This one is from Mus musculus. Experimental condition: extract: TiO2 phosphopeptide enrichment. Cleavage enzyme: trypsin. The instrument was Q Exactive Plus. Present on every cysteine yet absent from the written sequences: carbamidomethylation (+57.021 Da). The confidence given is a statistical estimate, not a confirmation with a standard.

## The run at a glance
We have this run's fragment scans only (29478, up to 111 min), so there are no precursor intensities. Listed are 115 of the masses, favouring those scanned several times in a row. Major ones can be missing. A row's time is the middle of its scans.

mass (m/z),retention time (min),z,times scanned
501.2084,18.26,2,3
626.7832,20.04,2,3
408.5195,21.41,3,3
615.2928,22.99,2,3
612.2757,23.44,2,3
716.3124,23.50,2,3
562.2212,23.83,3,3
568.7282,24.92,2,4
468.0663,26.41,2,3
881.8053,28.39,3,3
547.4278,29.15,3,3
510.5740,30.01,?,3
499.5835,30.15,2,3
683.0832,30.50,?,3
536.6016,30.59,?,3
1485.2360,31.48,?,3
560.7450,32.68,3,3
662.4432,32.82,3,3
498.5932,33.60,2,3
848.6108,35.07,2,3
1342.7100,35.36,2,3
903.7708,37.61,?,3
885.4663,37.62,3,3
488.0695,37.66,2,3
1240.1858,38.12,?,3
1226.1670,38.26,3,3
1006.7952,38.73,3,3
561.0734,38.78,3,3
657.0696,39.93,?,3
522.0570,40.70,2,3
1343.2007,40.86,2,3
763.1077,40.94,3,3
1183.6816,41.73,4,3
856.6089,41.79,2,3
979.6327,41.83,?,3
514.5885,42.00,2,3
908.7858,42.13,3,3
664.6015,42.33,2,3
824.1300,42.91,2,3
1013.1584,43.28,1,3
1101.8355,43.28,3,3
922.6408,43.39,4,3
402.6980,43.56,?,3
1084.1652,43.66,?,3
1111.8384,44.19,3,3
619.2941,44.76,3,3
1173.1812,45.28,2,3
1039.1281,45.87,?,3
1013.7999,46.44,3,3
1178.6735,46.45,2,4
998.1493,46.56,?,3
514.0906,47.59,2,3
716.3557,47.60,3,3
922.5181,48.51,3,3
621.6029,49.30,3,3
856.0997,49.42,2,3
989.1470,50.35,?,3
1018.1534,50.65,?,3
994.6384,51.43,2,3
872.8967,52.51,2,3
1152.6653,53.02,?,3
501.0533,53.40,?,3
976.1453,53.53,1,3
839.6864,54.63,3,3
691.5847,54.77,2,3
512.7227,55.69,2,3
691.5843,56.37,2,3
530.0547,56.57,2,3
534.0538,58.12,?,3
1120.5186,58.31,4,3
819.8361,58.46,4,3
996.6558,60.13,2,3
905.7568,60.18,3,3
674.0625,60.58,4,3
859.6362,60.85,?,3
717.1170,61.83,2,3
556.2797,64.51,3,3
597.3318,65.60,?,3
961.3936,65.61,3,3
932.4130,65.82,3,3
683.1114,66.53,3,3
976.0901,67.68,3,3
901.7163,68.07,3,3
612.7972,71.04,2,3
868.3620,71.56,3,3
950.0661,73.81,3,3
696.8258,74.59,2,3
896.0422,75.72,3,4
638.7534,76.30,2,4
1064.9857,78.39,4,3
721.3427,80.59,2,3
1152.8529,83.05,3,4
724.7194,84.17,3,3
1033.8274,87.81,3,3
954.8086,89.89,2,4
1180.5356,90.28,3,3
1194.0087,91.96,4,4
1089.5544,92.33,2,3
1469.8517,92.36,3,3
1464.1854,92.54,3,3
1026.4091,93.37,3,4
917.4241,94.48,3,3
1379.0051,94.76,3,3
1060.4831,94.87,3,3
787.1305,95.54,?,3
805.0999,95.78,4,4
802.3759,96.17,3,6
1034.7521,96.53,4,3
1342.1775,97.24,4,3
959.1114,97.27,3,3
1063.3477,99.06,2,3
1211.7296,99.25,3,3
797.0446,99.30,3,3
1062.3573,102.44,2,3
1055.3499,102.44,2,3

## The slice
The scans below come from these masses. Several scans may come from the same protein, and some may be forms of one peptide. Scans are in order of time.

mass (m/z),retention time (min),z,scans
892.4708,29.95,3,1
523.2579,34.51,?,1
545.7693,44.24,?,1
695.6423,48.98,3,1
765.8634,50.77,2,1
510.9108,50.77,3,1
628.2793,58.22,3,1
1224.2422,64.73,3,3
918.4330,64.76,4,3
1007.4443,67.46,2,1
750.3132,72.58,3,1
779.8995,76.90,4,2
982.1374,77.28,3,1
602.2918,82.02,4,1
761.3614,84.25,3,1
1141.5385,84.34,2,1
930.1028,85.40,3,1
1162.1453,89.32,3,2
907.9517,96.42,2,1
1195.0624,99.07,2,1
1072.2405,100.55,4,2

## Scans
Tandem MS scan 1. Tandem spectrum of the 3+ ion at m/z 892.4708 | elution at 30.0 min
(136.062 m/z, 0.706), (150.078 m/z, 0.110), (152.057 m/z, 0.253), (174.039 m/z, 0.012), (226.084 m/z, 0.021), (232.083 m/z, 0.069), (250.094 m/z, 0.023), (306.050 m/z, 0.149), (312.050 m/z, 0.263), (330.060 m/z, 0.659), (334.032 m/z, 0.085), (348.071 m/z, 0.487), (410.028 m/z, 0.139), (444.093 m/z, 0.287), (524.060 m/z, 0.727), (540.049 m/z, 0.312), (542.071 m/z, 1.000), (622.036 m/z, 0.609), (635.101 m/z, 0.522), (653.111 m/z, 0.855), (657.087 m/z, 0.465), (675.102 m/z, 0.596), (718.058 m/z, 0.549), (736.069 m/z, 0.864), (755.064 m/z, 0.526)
Candidate sequences: unknown

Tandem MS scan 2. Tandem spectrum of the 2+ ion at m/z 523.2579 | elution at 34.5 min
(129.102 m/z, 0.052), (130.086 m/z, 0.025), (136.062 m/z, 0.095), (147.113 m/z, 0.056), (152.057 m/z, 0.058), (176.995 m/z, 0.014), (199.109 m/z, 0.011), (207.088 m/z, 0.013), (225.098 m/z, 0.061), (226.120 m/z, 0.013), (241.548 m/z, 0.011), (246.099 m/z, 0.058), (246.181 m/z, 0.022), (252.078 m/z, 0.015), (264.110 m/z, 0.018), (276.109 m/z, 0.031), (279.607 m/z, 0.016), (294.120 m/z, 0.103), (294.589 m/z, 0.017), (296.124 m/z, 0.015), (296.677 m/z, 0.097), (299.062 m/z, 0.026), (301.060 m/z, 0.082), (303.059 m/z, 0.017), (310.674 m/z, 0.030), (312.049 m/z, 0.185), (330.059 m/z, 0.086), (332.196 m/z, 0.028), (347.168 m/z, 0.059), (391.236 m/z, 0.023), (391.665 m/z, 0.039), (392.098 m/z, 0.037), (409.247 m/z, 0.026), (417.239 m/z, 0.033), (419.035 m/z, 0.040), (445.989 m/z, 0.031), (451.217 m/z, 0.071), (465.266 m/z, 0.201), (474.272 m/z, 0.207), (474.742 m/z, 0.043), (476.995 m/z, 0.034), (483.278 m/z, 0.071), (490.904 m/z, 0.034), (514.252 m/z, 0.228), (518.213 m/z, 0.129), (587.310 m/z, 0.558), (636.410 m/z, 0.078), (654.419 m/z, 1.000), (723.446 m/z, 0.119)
Candidate sequences:
- HSS[Phospho]PPLTVK	fairly confident
Fragment ions: 654.419 -> y6; 514.252 -> p-H2O^2+; 474.272 -> p-H3PO4^2+; 723.446 -> y7-H3PO4; 294.120 -> b3-H3PO4; 636.410 -> y6-H2O; 225.098 -> b2; 147.113 -> y1; 129.102 -> y1-H2O; 391.665 -> b7-H2O^2+; 392.098 -> b3; 409.247 -> internal PPLT; 130.086 -> y1-NH3; 246.181 -> y2; 207.088 -> b2-H2O

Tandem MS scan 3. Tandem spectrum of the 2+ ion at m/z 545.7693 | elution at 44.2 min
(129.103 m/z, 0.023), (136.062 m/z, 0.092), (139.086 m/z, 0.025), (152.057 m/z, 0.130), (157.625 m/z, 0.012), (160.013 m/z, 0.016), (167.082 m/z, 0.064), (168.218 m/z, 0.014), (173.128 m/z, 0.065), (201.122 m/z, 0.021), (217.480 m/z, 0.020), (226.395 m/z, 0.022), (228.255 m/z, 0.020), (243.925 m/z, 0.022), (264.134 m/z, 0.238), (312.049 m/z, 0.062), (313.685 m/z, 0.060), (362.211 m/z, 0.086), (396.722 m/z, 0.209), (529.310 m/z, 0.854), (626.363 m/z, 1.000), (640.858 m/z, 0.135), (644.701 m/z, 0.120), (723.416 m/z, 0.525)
Candidate sequences:
- TVS[Phospho]PPPGISR	fairly confident
Fragment ions: 626.363 -> y6; 529.310 -> y5; 723.416 -> y7; 396.722 -> y8-H3PO4^2+; 362.211 -> y7^2+; 173.128 -> a2; 313.685 -> y6^2+; 201.122 -> b2

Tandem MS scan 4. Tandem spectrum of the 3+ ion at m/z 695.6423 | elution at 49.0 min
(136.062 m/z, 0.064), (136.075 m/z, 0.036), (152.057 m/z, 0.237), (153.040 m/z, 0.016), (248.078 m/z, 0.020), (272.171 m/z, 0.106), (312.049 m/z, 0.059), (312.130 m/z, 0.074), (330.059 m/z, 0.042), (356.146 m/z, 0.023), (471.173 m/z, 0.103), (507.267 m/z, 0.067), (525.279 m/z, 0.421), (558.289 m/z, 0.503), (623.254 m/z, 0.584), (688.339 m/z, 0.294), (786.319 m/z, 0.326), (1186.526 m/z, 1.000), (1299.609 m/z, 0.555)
Candidate sequences:
- KGESGVPEEDTGLYPSS[Phospho]PR	leaning
- KGESGVPEEDTGLYPS[Phospho]SPR	doubtful
Same sequence; the site is what is uncertain.
Fragment ions under the best match: 1186.526 -> b12; 623.254 -> y5; 1299.609 -> b13; 558.289 -> b6; 525.279 -> y5-H3PO4; 786.319 -> y6; 688.339 -> y6-H3PO4; 272.171 -> y2; 471.173 -> internal PEED; 312.130 -> y5^2+; 136.075 -> imm Y; 356.146 -> internal PEE

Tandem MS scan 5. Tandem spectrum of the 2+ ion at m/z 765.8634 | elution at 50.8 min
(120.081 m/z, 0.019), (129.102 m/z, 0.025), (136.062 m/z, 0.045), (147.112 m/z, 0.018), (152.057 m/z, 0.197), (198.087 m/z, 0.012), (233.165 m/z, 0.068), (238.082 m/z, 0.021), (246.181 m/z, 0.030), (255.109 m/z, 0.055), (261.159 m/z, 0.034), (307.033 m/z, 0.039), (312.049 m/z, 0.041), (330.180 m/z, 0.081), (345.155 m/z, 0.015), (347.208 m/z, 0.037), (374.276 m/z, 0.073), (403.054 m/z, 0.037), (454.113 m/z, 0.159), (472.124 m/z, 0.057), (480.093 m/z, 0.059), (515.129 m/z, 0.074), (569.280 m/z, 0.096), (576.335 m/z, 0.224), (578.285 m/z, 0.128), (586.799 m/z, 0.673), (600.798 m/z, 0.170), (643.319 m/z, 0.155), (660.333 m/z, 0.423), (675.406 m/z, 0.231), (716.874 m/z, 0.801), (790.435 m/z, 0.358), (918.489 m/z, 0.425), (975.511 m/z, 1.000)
Candidate sequences:
- LFS[Phospho]QGQDVSDKVK	confident
Fragment ions: 975.511 -> y9; 716.874 -> p-H3PO4^2+; 586.799 -> y11-H3PO4^2+; 918.489 -> y8; 660.333 -> y12-H3PO4^2+; 790.435 -> y7; 675.406 -> y6; 576.335 -> y5; 643.319 -> b6-H3PO4; 330.180 -> b3-H3PO4; 374.276 -> y3; 233.165 -> a2; 261.159 -> b2; 246.181 -> y2; 129.102 -> y1-H2O; 120.081 -> imm F; 147.112 -> y1

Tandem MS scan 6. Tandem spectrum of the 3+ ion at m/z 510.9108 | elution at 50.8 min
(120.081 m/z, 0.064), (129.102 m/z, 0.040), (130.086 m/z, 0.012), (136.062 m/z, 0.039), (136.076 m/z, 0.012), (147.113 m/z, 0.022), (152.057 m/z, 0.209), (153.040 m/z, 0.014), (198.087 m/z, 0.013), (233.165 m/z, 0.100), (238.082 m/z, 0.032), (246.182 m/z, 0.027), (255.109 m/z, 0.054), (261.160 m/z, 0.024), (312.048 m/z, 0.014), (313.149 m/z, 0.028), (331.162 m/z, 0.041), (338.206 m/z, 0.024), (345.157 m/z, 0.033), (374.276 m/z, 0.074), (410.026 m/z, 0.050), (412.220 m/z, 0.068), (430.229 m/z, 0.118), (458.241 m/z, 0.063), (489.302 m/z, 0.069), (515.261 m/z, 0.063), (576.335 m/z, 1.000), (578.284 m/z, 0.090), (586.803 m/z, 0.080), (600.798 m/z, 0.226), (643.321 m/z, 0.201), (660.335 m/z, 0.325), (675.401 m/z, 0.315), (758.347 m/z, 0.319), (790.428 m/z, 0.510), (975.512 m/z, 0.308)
Same neutral mass as scan 5, at another charge and at about the same time. The peaks in common include that scan's b2, y1, y2, y3, y5, y6, y7 and y9.
Candidate sequences:
- LFS[Phospho]QGQDVSDKVK	confident
Fragment ions: 576.335 -> y5; 790.428 -> y7; 660.335 -> y12-H3PO4^2+; 758.347 -> b7-H3PO4; 675.401 -> y6; 975.512 -> y9; 643.321 -> b6-H3PO4; 430.229 -> internal VSDK; 233.165 -> a2; 586.803 -> y11-H3PO4^2+; 374.276 -> y3; 489.302 -> y4; 120.081 -> imm F; 458.241 -> b4-H3PO4; 515.261 -> b5-H3PO4; 331.162 -> internal SDK; 129.102 -> y1-H2O; 313.149 -> internal SDK-H2O; 246.182 -> y2; 261.160 -> b2; 338.206 -> y6^2+; 147.113 -> y1; 130.086 -> y1-NH3

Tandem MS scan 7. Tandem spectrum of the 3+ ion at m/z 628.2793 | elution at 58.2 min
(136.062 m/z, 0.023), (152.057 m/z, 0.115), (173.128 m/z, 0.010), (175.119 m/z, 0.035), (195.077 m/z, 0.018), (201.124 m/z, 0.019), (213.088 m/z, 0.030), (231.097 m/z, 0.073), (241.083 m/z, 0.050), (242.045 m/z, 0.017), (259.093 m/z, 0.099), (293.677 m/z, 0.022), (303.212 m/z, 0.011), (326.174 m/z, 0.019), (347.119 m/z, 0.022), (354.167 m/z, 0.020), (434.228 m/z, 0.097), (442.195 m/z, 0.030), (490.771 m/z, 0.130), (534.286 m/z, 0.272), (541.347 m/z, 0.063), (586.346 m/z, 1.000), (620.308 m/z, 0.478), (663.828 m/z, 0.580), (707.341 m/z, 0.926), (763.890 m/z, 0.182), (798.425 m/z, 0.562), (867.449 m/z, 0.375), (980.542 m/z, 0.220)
Candidate sequences:
- EELSSGDSLS[Phospho]PDPWKR	confident
Fragment ions: 586.346 -> y4; 707.341 -> y13-H3PO4^2+; 663.828 -> y12-H3PO4^2+; 798.425 -> y6; 620.308 -> y11-H3PO4^2+; 867.449 -> y7-H3PO4; 534.286 -> y9-H3PO4^2+; 763.890 -> y14-H3PO4^2+; 490.771 -> y8-H3PO4^2+; 259.093 -> b2; 434.228 -> y7-H3PO4^2+; 231.097 -> a2; 241.083 -> b2-H2O; 175.119 -> y1; 213.088 -> internal PD; 293.677 -> y4^2+; 347.119 -> internal SSGD; 354.167 -> b3-H2O; 201.124 -> internal LS; 303.212 -> y2; 173.128 -> internal LS-CO

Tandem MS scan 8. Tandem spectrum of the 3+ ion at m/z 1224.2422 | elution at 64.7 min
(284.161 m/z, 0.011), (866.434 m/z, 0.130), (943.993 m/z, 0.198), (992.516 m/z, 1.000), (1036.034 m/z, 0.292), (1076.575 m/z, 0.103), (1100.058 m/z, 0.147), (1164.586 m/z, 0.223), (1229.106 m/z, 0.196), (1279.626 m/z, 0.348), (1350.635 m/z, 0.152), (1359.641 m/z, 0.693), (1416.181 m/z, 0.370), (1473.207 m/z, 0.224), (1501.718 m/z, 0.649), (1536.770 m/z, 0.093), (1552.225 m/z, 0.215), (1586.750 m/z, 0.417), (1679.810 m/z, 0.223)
Candidate sequences:
- ITSVS[Phospho]TGNLCTEEQSPPPRPEAYPIPTQTYTR	leaning
- ITSVST[Phospho]GNLCTEEQSPPPRPEAYPIPTQTYTR	doubtful
- ITS[Phospho]VSTGNLCTEEQSPPPRPEAYPIPTQTYTR	doubtful
Same sequence; the site is what is uncertain.
Fragment ions under the best match: 992.516 -> y17^2+; 1359.641 -> y23^2+; 1501.718 -> y26^2+; 1586.750 -> y28-H3PO4^2+; 1416.181 -> y24^2+; 1279.626 -> y22^2+; 1036.034 -> y18^2+; 1473.207 -> y25^2+; 1164.586 -> y20^2+; 1679.810 -> y30-H3PO4^2+; 1552.225 -> y27^2+; 943.993 -> y16^2+; 1229.106 -> y21^2+; 1350.635 -> y23-H2O^2+; 1100.058 -> y19^2+; 866.434 -> y7; 1076.575 -> y9; 1536.770 -> y13; 284.161 -> b3-H2O

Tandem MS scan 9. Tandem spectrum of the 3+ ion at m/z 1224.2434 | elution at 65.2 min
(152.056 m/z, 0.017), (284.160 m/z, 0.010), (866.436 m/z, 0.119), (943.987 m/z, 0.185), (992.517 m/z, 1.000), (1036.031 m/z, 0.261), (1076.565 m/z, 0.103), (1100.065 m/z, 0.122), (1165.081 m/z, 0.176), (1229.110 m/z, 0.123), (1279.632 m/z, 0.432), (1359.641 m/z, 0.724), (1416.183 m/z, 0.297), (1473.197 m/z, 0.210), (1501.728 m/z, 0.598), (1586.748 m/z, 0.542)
Candidate sequences:
- ITSVS[Phospho]TGNLCTEEQSPPPRPEAYPIPTQTYTR	tentative
- ITSVST[Phospho]GNLCTEEQSPPPRPEAYPIPTQTYTR	doubtful
- ITS[Phospho]VSTGNLCTEEQSPPPRPEAYPIPTQTYTR	doubtful
Same sequence; the site is what is uncertain.
Fragment ions under the best match: 992.517 -> y17^2+; 1359.641 -> y23^2+; 1501.728 -> y26^2+; 1586.748 -> y28-H3PO4^2+; 1279.632 -> y22^2+; 1416.183 -> y24^2+; 1036.031 -> y18^2+; 1473.197 -> y25^2+; 943.987 -> y16^2+; 1229.110 -> y21^2+; 1100.065 -> y19^2+; 866.436 -> y7; 1076.565 -> y9; 284.160 -> b3-H2O

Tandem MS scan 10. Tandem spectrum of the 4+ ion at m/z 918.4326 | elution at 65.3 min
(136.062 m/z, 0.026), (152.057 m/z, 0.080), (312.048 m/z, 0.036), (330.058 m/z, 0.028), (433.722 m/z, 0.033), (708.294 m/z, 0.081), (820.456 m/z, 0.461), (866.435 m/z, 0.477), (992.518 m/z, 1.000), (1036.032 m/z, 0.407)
Candidate sequences:
- ITS[Phospho]VSTGNLCTEEQSPPPRPEAYPIPTQTYTR	doubtful
- ITSVS[Phospho]TGNLCTEEQSPPPRPEAYPIPTQTYTR	doubtful
- IT[Phospho]SVSTGNLCTEEQSPPPRPEAYPIPTQTYTR	doubtful
- ITSVST[Phospho]GNLCTEEQSPPPRPEAYPIPTQTYTR	doubtful
Same sequence; the site is what is uncertain.
Fragment ions under the best match: 992.518 -> y17^2+; 866.435 -> y7; 1036.032 -> y18^2+; 708.294 -> b7-H2O; 433.722 -> y7^2+

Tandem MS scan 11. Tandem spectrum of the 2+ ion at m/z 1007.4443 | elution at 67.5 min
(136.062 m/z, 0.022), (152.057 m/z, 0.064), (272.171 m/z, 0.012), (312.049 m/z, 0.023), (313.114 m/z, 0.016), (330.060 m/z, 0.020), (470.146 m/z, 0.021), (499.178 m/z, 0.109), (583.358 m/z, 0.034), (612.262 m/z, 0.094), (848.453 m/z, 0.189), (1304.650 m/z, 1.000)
Candidate sequences:
- S[Phospho]QDADLPGSSGAPENLTFK	tentative
Fragment ions: 1304.650 -> y13; 848.453 -> y7; 499.178 -> b5-H3PO4; 612.262 -> b6-H3PO4; 313.114 -> b3-H3PO4

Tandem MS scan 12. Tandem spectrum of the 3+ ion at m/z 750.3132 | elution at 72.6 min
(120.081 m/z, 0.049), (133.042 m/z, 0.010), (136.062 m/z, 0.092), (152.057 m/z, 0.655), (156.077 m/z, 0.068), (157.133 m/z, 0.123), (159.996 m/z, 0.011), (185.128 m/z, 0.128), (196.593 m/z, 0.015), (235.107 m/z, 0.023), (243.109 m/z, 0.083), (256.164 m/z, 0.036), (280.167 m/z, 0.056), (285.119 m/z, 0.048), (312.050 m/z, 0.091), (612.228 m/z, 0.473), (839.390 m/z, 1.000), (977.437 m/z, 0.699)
Candidate sequences:
- ALASNTSFFSGCS[Phospho]PIQEESH	tentative
- ALASNTSFFS[Phospho]GCSPIQEESH	doubtful
- ALASNTS[Phospho]FFSGCSPIQEESH	doubtful
- ALAS[Phospho]NTSFFSGCSPIQEESH	doubtful
Same sequence; the site is what is uncertain.
Fragment ions under the best match: 839.390 -> y7; 612.228 -> y10^2+; 185.128 -> b2; 157.133 -> a2; 243.109 -> y2; 156.077 -> y1; 120.081 -> imm F; 256.164 -> b3; 235.107 -> internal SF; 133.042 -> imm C(cam)

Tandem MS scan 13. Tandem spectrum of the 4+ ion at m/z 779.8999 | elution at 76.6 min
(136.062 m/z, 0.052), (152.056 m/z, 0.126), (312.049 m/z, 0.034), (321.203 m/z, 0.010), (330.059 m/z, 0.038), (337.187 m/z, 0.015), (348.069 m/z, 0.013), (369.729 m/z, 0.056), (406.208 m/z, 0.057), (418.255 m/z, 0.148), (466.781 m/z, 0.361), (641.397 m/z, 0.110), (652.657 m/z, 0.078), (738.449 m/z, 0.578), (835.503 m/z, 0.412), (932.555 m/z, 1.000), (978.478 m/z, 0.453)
Candidate sequences:
- NSPGLGSLVS[Phospho]PHGPHMPPAASIPPPPGLGGIK	doubtful
- NS[Phospho]PGLGSLVSPHGPHMPPAASIPPPPGLGGIK	doubtful
- NSPGLGS[Phospho]LVSPHGPHMPPAASIPPPPGLGGIK	doubtful
- NSPGLGSLVSPHGPHMPPAAS[Phospho]IPPPPGLGGIK	doubtful
Same sequence; the site is what is uncertain.
Fragment ions under the best match: 932.555 -> y10; 738.449 -> y8; 835.503 -> y9; 466.781 -> y10^2+; 418.255 -> y9^2+; 641.397 -> y7; 369.729 -> y8^2+; 337.187 -> internal PPAA; 321.203 -> y7^2+

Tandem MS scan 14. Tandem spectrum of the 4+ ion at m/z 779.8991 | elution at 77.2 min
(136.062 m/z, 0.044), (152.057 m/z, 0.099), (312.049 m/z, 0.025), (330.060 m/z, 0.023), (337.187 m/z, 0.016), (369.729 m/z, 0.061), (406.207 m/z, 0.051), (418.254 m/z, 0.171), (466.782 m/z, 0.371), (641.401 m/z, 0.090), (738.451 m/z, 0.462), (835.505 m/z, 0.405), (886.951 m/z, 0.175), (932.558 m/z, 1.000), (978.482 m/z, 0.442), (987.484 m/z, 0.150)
Candidate sequences:
- NSPGLGSLVS[Phospho]PHGPHMPPAASIPPPPGLGGIK	doubtful
- NS[Phospho]PGLGSLVSPHGPHMPPAASIPPPPGLGGIK	doubtful
- NSPGLGS[Phospho]LVSPHGPHMPPAASIPPPPGLGGIK	doubtful
Same sequence; the site is what is uncertain.
Fragment ions under the best match: 932.558 -> y10; 738.451 -> y8; 835.505 -> y9; 466.782 -> y10^2+; 418.254 -> y9^2+; 987.484 -> b21-H3PO4^2+; 641.401 -> y7; 369.729 -> y8^2+; 337.187 -> internal PPAA

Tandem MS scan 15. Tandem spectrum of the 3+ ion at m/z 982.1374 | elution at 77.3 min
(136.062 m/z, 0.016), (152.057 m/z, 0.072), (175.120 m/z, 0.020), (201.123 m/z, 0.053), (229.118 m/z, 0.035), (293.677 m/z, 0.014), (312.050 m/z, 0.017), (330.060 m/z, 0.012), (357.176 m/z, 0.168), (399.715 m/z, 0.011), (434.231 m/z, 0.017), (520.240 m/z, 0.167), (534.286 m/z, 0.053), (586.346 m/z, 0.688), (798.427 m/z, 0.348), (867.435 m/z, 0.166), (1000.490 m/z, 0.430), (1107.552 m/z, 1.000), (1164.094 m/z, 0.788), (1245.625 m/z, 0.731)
Compared with scan 7, the neutral mass is about 1061.57 Da heavier. Recurring here: scan 7's y1, y4, y4^2+ and y6.
Candidate sequences:
- DLQYITISKEELSSGDSLS[Phospho]PDPWKR	fairly confident
Fragment ions: 1107.552 -> y20-H3PO4^2+; 1164.094 -> y21-H3PO4^2+; 1245.625 -> y22-H3PO4^2+; 586.346 -> y4; 1000.490 -> y18-H3PO4^2+; 798.427 -> y6; 357.176 -> b3; 520.240 -> b4; 534.286 -> y9-H3PO4^2+; 201.123 -> a2; 229.118 -> b2; 175.120 -> y1; 434.231 -> y7-H3PO4^2+; 293.677 -> y4^2+; 399.715 -> y6^2+

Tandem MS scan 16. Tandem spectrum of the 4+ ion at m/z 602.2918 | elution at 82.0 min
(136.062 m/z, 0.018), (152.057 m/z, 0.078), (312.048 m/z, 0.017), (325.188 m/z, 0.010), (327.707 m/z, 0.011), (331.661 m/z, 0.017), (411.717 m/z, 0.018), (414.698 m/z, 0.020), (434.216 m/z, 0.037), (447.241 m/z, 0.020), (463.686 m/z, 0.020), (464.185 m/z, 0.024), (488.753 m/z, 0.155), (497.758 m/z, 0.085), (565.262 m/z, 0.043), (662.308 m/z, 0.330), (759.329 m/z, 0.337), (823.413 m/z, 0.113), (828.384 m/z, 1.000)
Candidate sequences:
- QGAIYHGLATLLNQPS[Phospho]PMMQR	tentative
Fragment ions: 828.384 -> y7-H3PO4; 662.308 -> y5; 823.413 -> b8-NH3; 497.758 -> b10-H2O^2+; 565.262 -> y4; 434.216 -> y3; 463.686 -> y7^2+; 447.241 -> b9-H2O^2+; 414.698 -> y7-H3PO4^2+; 411.717 -> b8-H2O^2+; 331.661 -> y5^2+

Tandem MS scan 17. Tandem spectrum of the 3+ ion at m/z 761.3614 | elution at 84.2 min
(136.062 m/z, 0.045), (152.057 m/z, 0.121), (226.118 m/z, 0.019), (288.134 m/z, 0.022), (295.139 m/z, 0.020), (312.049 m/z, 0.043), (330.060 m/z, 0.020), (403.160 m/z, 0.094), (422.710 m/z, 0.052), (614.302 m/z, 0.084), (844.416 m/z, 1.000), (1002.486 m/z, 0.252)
Candidate sequences:
- S[Phospho]FADIGILASPQSAPGNLDNSK	tentative
- SFADIGILAS[Phospho]PQSAPGNLDNSK	doubtful
Same sequence; the site is what is uncertain.
Fragment ions under the best match: 844.416 -> y8; 1002.486 -> y10; 403.160 -> b4-H3PO4; 614.302 -> y12^2+; 422.710 -> y8^2+; 288.134 -> b3-H3PO4; 226.118 -> internal PQ

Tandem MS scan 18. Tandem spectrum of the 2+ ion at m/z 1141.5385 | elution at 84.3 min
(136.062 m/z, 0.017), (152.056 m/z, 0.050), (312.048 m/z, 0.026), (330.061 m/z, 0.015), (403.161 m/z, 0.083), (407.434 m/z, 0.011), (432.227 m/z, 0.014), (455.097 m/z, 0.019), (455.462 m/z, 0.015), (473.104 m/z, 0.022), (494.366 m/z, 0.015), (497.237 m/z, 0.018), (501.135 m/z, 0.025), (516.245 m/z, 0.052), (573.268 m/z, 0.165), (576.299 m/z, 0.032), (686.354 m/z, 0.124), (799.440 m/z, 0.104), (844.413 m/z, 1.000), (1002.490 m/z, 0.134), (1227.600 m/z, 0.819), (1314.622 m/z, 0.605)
Candidate sequences:
- S[Phospho]FADIGILASPQSAPGNLDNSK	fairly confident
Fragment ions: 844.413 -> y8; 1227.600 -> y12; 1314.622 -> y13; 573.268 -> b6-H3PO4; 1002.490 -> y10; 686.354 -> b7-H3PO4; 799.440 -> b8-H3PO4; 403.161 -> b4-H3PO4; 516.245 -> b5-H3PO4; 576.299 -> y5; 501.135 -> b4; 497.237 -> internal PGNLD

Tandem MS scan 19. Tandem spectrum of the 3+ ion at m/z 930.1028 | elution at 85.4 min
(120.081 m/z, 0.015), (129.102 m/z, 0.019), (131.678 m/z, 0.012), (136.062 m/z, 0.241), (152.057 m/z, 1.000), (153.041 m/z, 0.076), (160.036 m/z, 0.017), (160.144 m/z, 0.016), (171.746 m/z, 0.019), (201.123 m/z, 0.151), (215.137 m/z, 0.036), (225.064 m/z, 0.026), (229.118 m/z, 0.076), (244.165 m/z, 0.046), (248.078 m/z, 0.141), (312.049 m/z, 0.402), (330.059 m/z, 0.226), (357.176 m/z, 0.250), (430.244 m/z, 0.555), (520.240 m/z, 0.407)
Candidate sequences:
- DLQYITISKEELSSGDSLS[Phospho]PDPWK	tentative
- DLQYITISKEELSSGDS[Phospho]LSPDPWK	doubtful
Same sequence; the site is what is uncertain.
Fragment ions under the best match: 430.244 -> y3; 520.240 -> b4; 357.176 -> b3; 201.123 -> a2; 229.118 -> b2; 129.102 -> y1-H2O

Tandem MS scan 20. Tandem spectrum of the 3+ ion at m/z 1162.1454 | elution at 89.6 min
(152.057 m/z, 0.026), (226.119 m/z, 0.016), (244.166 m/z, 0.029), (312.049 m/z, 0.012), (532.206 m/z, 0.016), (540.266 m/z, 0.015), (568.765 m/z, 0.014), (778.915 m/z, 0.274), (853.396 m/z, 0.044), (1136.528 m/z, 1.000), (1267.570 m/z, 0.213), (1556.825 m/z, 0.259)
Candidate sequences:
- SEGFELYNNSAQNGSPES[Phospho]PQMPWTEYSEPK as its M+1 isotope	doubtful
- SEGFELY[Phospho]NNSAQN[Deamidated]GSPESPQMPWTEYSEPK	doubtful
- SEGFELYNNSAQNGS[Phospho]PESPQMPWTEYSEPK as its M+1 isotope	doubtful
Fragment ions under the best match: 1136.528 -> y9; 1267.570 -> y10; 853.396 -> y7; 244.166 -> y2; 226.119 -> internal PQ; 532.206 -> b5-H2O; 568.765 -> y9^2+

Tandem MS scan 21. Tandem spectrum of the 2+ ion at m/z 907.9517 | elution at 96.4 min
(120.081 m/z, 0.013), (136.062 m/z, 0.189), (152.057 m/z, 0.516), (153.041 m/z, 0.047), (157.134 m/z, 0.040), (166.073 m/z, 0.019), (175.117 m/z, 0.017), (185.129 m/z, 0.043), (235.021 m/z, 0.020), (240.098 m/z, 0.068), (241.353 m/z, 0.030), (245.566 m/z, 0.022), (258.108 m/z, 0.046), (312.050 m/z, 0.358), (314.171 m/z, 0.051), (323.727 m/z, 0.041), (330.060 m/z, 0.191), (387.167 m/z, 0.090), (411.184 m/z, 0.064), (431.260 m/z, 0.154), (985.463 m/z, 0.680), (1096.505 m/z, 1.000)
Candidate sequences:
- ALEQFLQEYFDGNLK	leaning
Fragment ions: 1096.505 -> y9-NH3; 985.463 -> y8; 431.260 -> y4; 240.098 -> internal EQ-H2O; 314.171 -> b3; 258.108 -> internal EQ; 185.129 -> b2; 157.134 -> a2; 120.081 -> imm F

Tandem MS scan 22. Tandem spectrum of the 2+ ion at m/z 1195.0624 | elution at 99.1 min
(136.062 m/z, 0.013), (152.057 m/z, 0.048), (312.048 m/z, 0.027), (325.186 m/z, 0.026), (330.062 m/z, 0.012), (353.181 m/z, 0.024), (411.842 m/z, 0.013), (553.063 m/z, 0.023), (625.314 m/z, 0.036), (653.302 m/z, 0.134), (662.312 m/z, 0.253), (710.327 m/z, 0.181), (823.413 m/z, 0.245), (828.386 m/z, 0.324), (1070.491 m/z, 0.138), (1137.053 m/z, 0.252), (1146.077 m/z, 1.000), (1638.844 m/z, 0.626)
Candidate sequences:
- [Gln->pyro-Glu]-QGAIYHGLATLLNQPS[Phospho]PMMQR	fairly confident
Fragment ions: 1146.077 -> p-H3PO4^2+; 1638.844 -> y15-H3PO4; 828.386 -> y7-H3PO4; 662.312 -> y5; 823.413 -> b8; 710.327 -> b7; 1070.491 -> y9-H3PO4; 653.302 -> b6; 625.314 -> a6; 325.186 -> a4; 353.181 -> b4

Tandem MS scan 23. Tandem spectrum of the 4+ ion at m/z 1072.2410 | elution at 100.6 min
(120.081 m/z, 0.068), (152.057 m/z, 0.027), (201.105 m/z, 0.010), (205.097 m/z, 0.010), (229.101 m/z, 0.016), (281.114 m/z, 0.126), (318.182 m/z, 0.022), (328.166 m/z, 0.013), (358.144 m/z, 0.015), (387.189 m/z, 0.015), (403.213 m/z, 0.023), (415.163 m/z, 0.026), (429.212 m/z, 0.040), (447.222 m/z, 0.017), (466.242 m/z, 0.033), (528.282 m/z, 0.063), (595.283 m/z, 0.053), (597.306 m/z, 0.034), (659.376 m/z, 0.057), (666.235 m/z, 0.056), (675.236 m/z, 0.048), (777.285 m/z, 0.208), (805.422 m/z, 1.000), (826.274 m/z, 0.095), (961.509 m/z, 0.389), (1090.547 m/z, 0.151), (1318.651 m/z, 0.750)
Candidate sequences:
- S[Phospho]VPTFTVIPEGPRSPS[Phospho]PLMVVDNEEEPMEGVPLEQYR	doubtful
- S[Phospho]VPTFTVIPEGPRS[Phospho]PSPLMVVDNEEEPMEGVPLEQYR	doubtful
- SVPTFTVIPEGPRS[Phospho]PS[Phospho]PLMVVDNEEEPMEGVPLEQYR	doubtful
- SVPT[Phospho]FTVIPEGPRSPS[Phospho]PLMVVDNEEEPMEGVPLEQYR	doubtful
Same sequence; the site is what is uncertain.
Fragment ions under the best match: 805.422 -> y6; 1318.651 -> y11; 961.509 -> y8; 1090.547 -> y9; 120.081 -> imm F; 659.376 -> internal PTFTVI; 595.283 -> y4; 466.242 -> y3; 415.163 -> internal PMEG; 403.213 -> y6^2+; 447.222 -> internal PTFT; 229.101 -> internal PM; 358.144 -> internal EPM; 201.105 -> internal PM-CO

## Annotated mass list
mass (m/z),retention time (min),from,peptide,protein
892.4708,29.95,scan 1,no label,-
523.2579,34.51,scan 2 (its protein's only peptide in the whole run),HSS[Phospho]PPLTVK,Tinf2 (rests on one peptide)
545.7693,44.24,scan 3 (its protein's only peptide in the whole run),TVS[Phospho]PPPGISR,Map3k11 (rests on one peptide)
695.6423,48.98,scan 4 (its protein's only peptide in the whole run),KGESGVPEEDTGLYPSS[Phospho]PR (site uncertain),Lysmd1 (rests on one peptide)
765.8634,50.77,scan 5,LFS[Phospho]QGQDVSDKVK,Afdn
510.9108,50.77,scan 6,LFS[Phospho]QGQDVSDKVK,Afdn
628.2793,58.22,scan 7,EELSSGDSLS[Phospho]PDPWKR,Afdn
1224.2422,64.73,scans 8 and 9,ITSVS[Phospho]TGNLCTEEQSPPPRPEAYPIPTQTYTR (site uncertain),Afdn
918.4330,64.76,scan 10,ITS[Phospho]VSTGNLCTEEQSPPPRPEAYPIPTQTYTR (only a guess),"Afdn, if the peptide is right"
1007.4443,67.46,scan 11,S[Phospho]QDADLPGSSGAPENLTFK (uncertain),"Afdn, if the peptide is right"
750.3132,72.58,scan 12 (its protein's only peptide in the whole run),ALASNTSFFSGCS[Phospho]PIQEESH (site uncertain),Kif4 (rests on one peptide)
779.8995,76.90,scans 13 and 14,NSPGLGSLVS[Phospho]PHGPHMPPAASIPPPPGLGGIK (only a guess),"Rnf214, if the peptide is right"
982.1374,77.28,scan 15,DLQYITISKEELSSGDSLS[Phospho]PDPWKR,Afdn
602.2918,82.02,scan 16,QGAIYHGLATLLNQPS[Phospho]PMMQR (uncertain),"Afdn, if the peptide is right"
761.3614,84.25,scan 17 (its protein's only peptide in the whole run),S[Phospho]FADIGILASPQSAPGNLDNSK (only a guess),"Slc4a7, if the peptide is right (rests on one peptide)"
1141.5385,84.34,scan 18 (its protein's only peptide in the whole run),S[Phospho]FADIGILASPQSAPGNLDNSK,Slc4a7 (rests on one peptide)
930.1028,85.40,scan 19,DLQYITISKEELSSGDSLS[Phospho]PDPWK (only a guess),"Afdn, if the peptide is right"
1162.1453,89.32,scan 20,SEGFELYNNSAQNGSPES[Phospho]PQMPWTEYSEPK as its M+1 isotope (only a guess),"Afdn, if the peptide is right"
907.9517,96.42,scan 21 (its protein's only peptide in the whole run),ALEQFLQEYFDGNLK (uncertain),"Pdia3, if the peptide is right (rests on one peptide)"
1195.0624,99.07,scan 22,[Gln->pyro-Glu]-QGAIYHGLATLLNQPS[Phospho]PMMQR,Afdn
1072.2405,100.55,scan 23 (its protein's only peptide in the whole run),S[Phospho]VPTFTVIPEGPRSPS[Phospho]PLMVVDNEEEPMEGVPLEQYR (only a guess),"Ino80b, if the peptide is right (rests on one peptide)"

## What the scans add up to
- Scans 5, 6, 7, 8, 9, 15 and 22: 5 peptides of Afadin (Afdn, Q9QZQ1). These scans cover residues 1092-1112, 1197-1228, 1492-1516 and 1793-1805 of its 1820 residues. Scans 10, 11, 16, 19 and 20 may belong here too.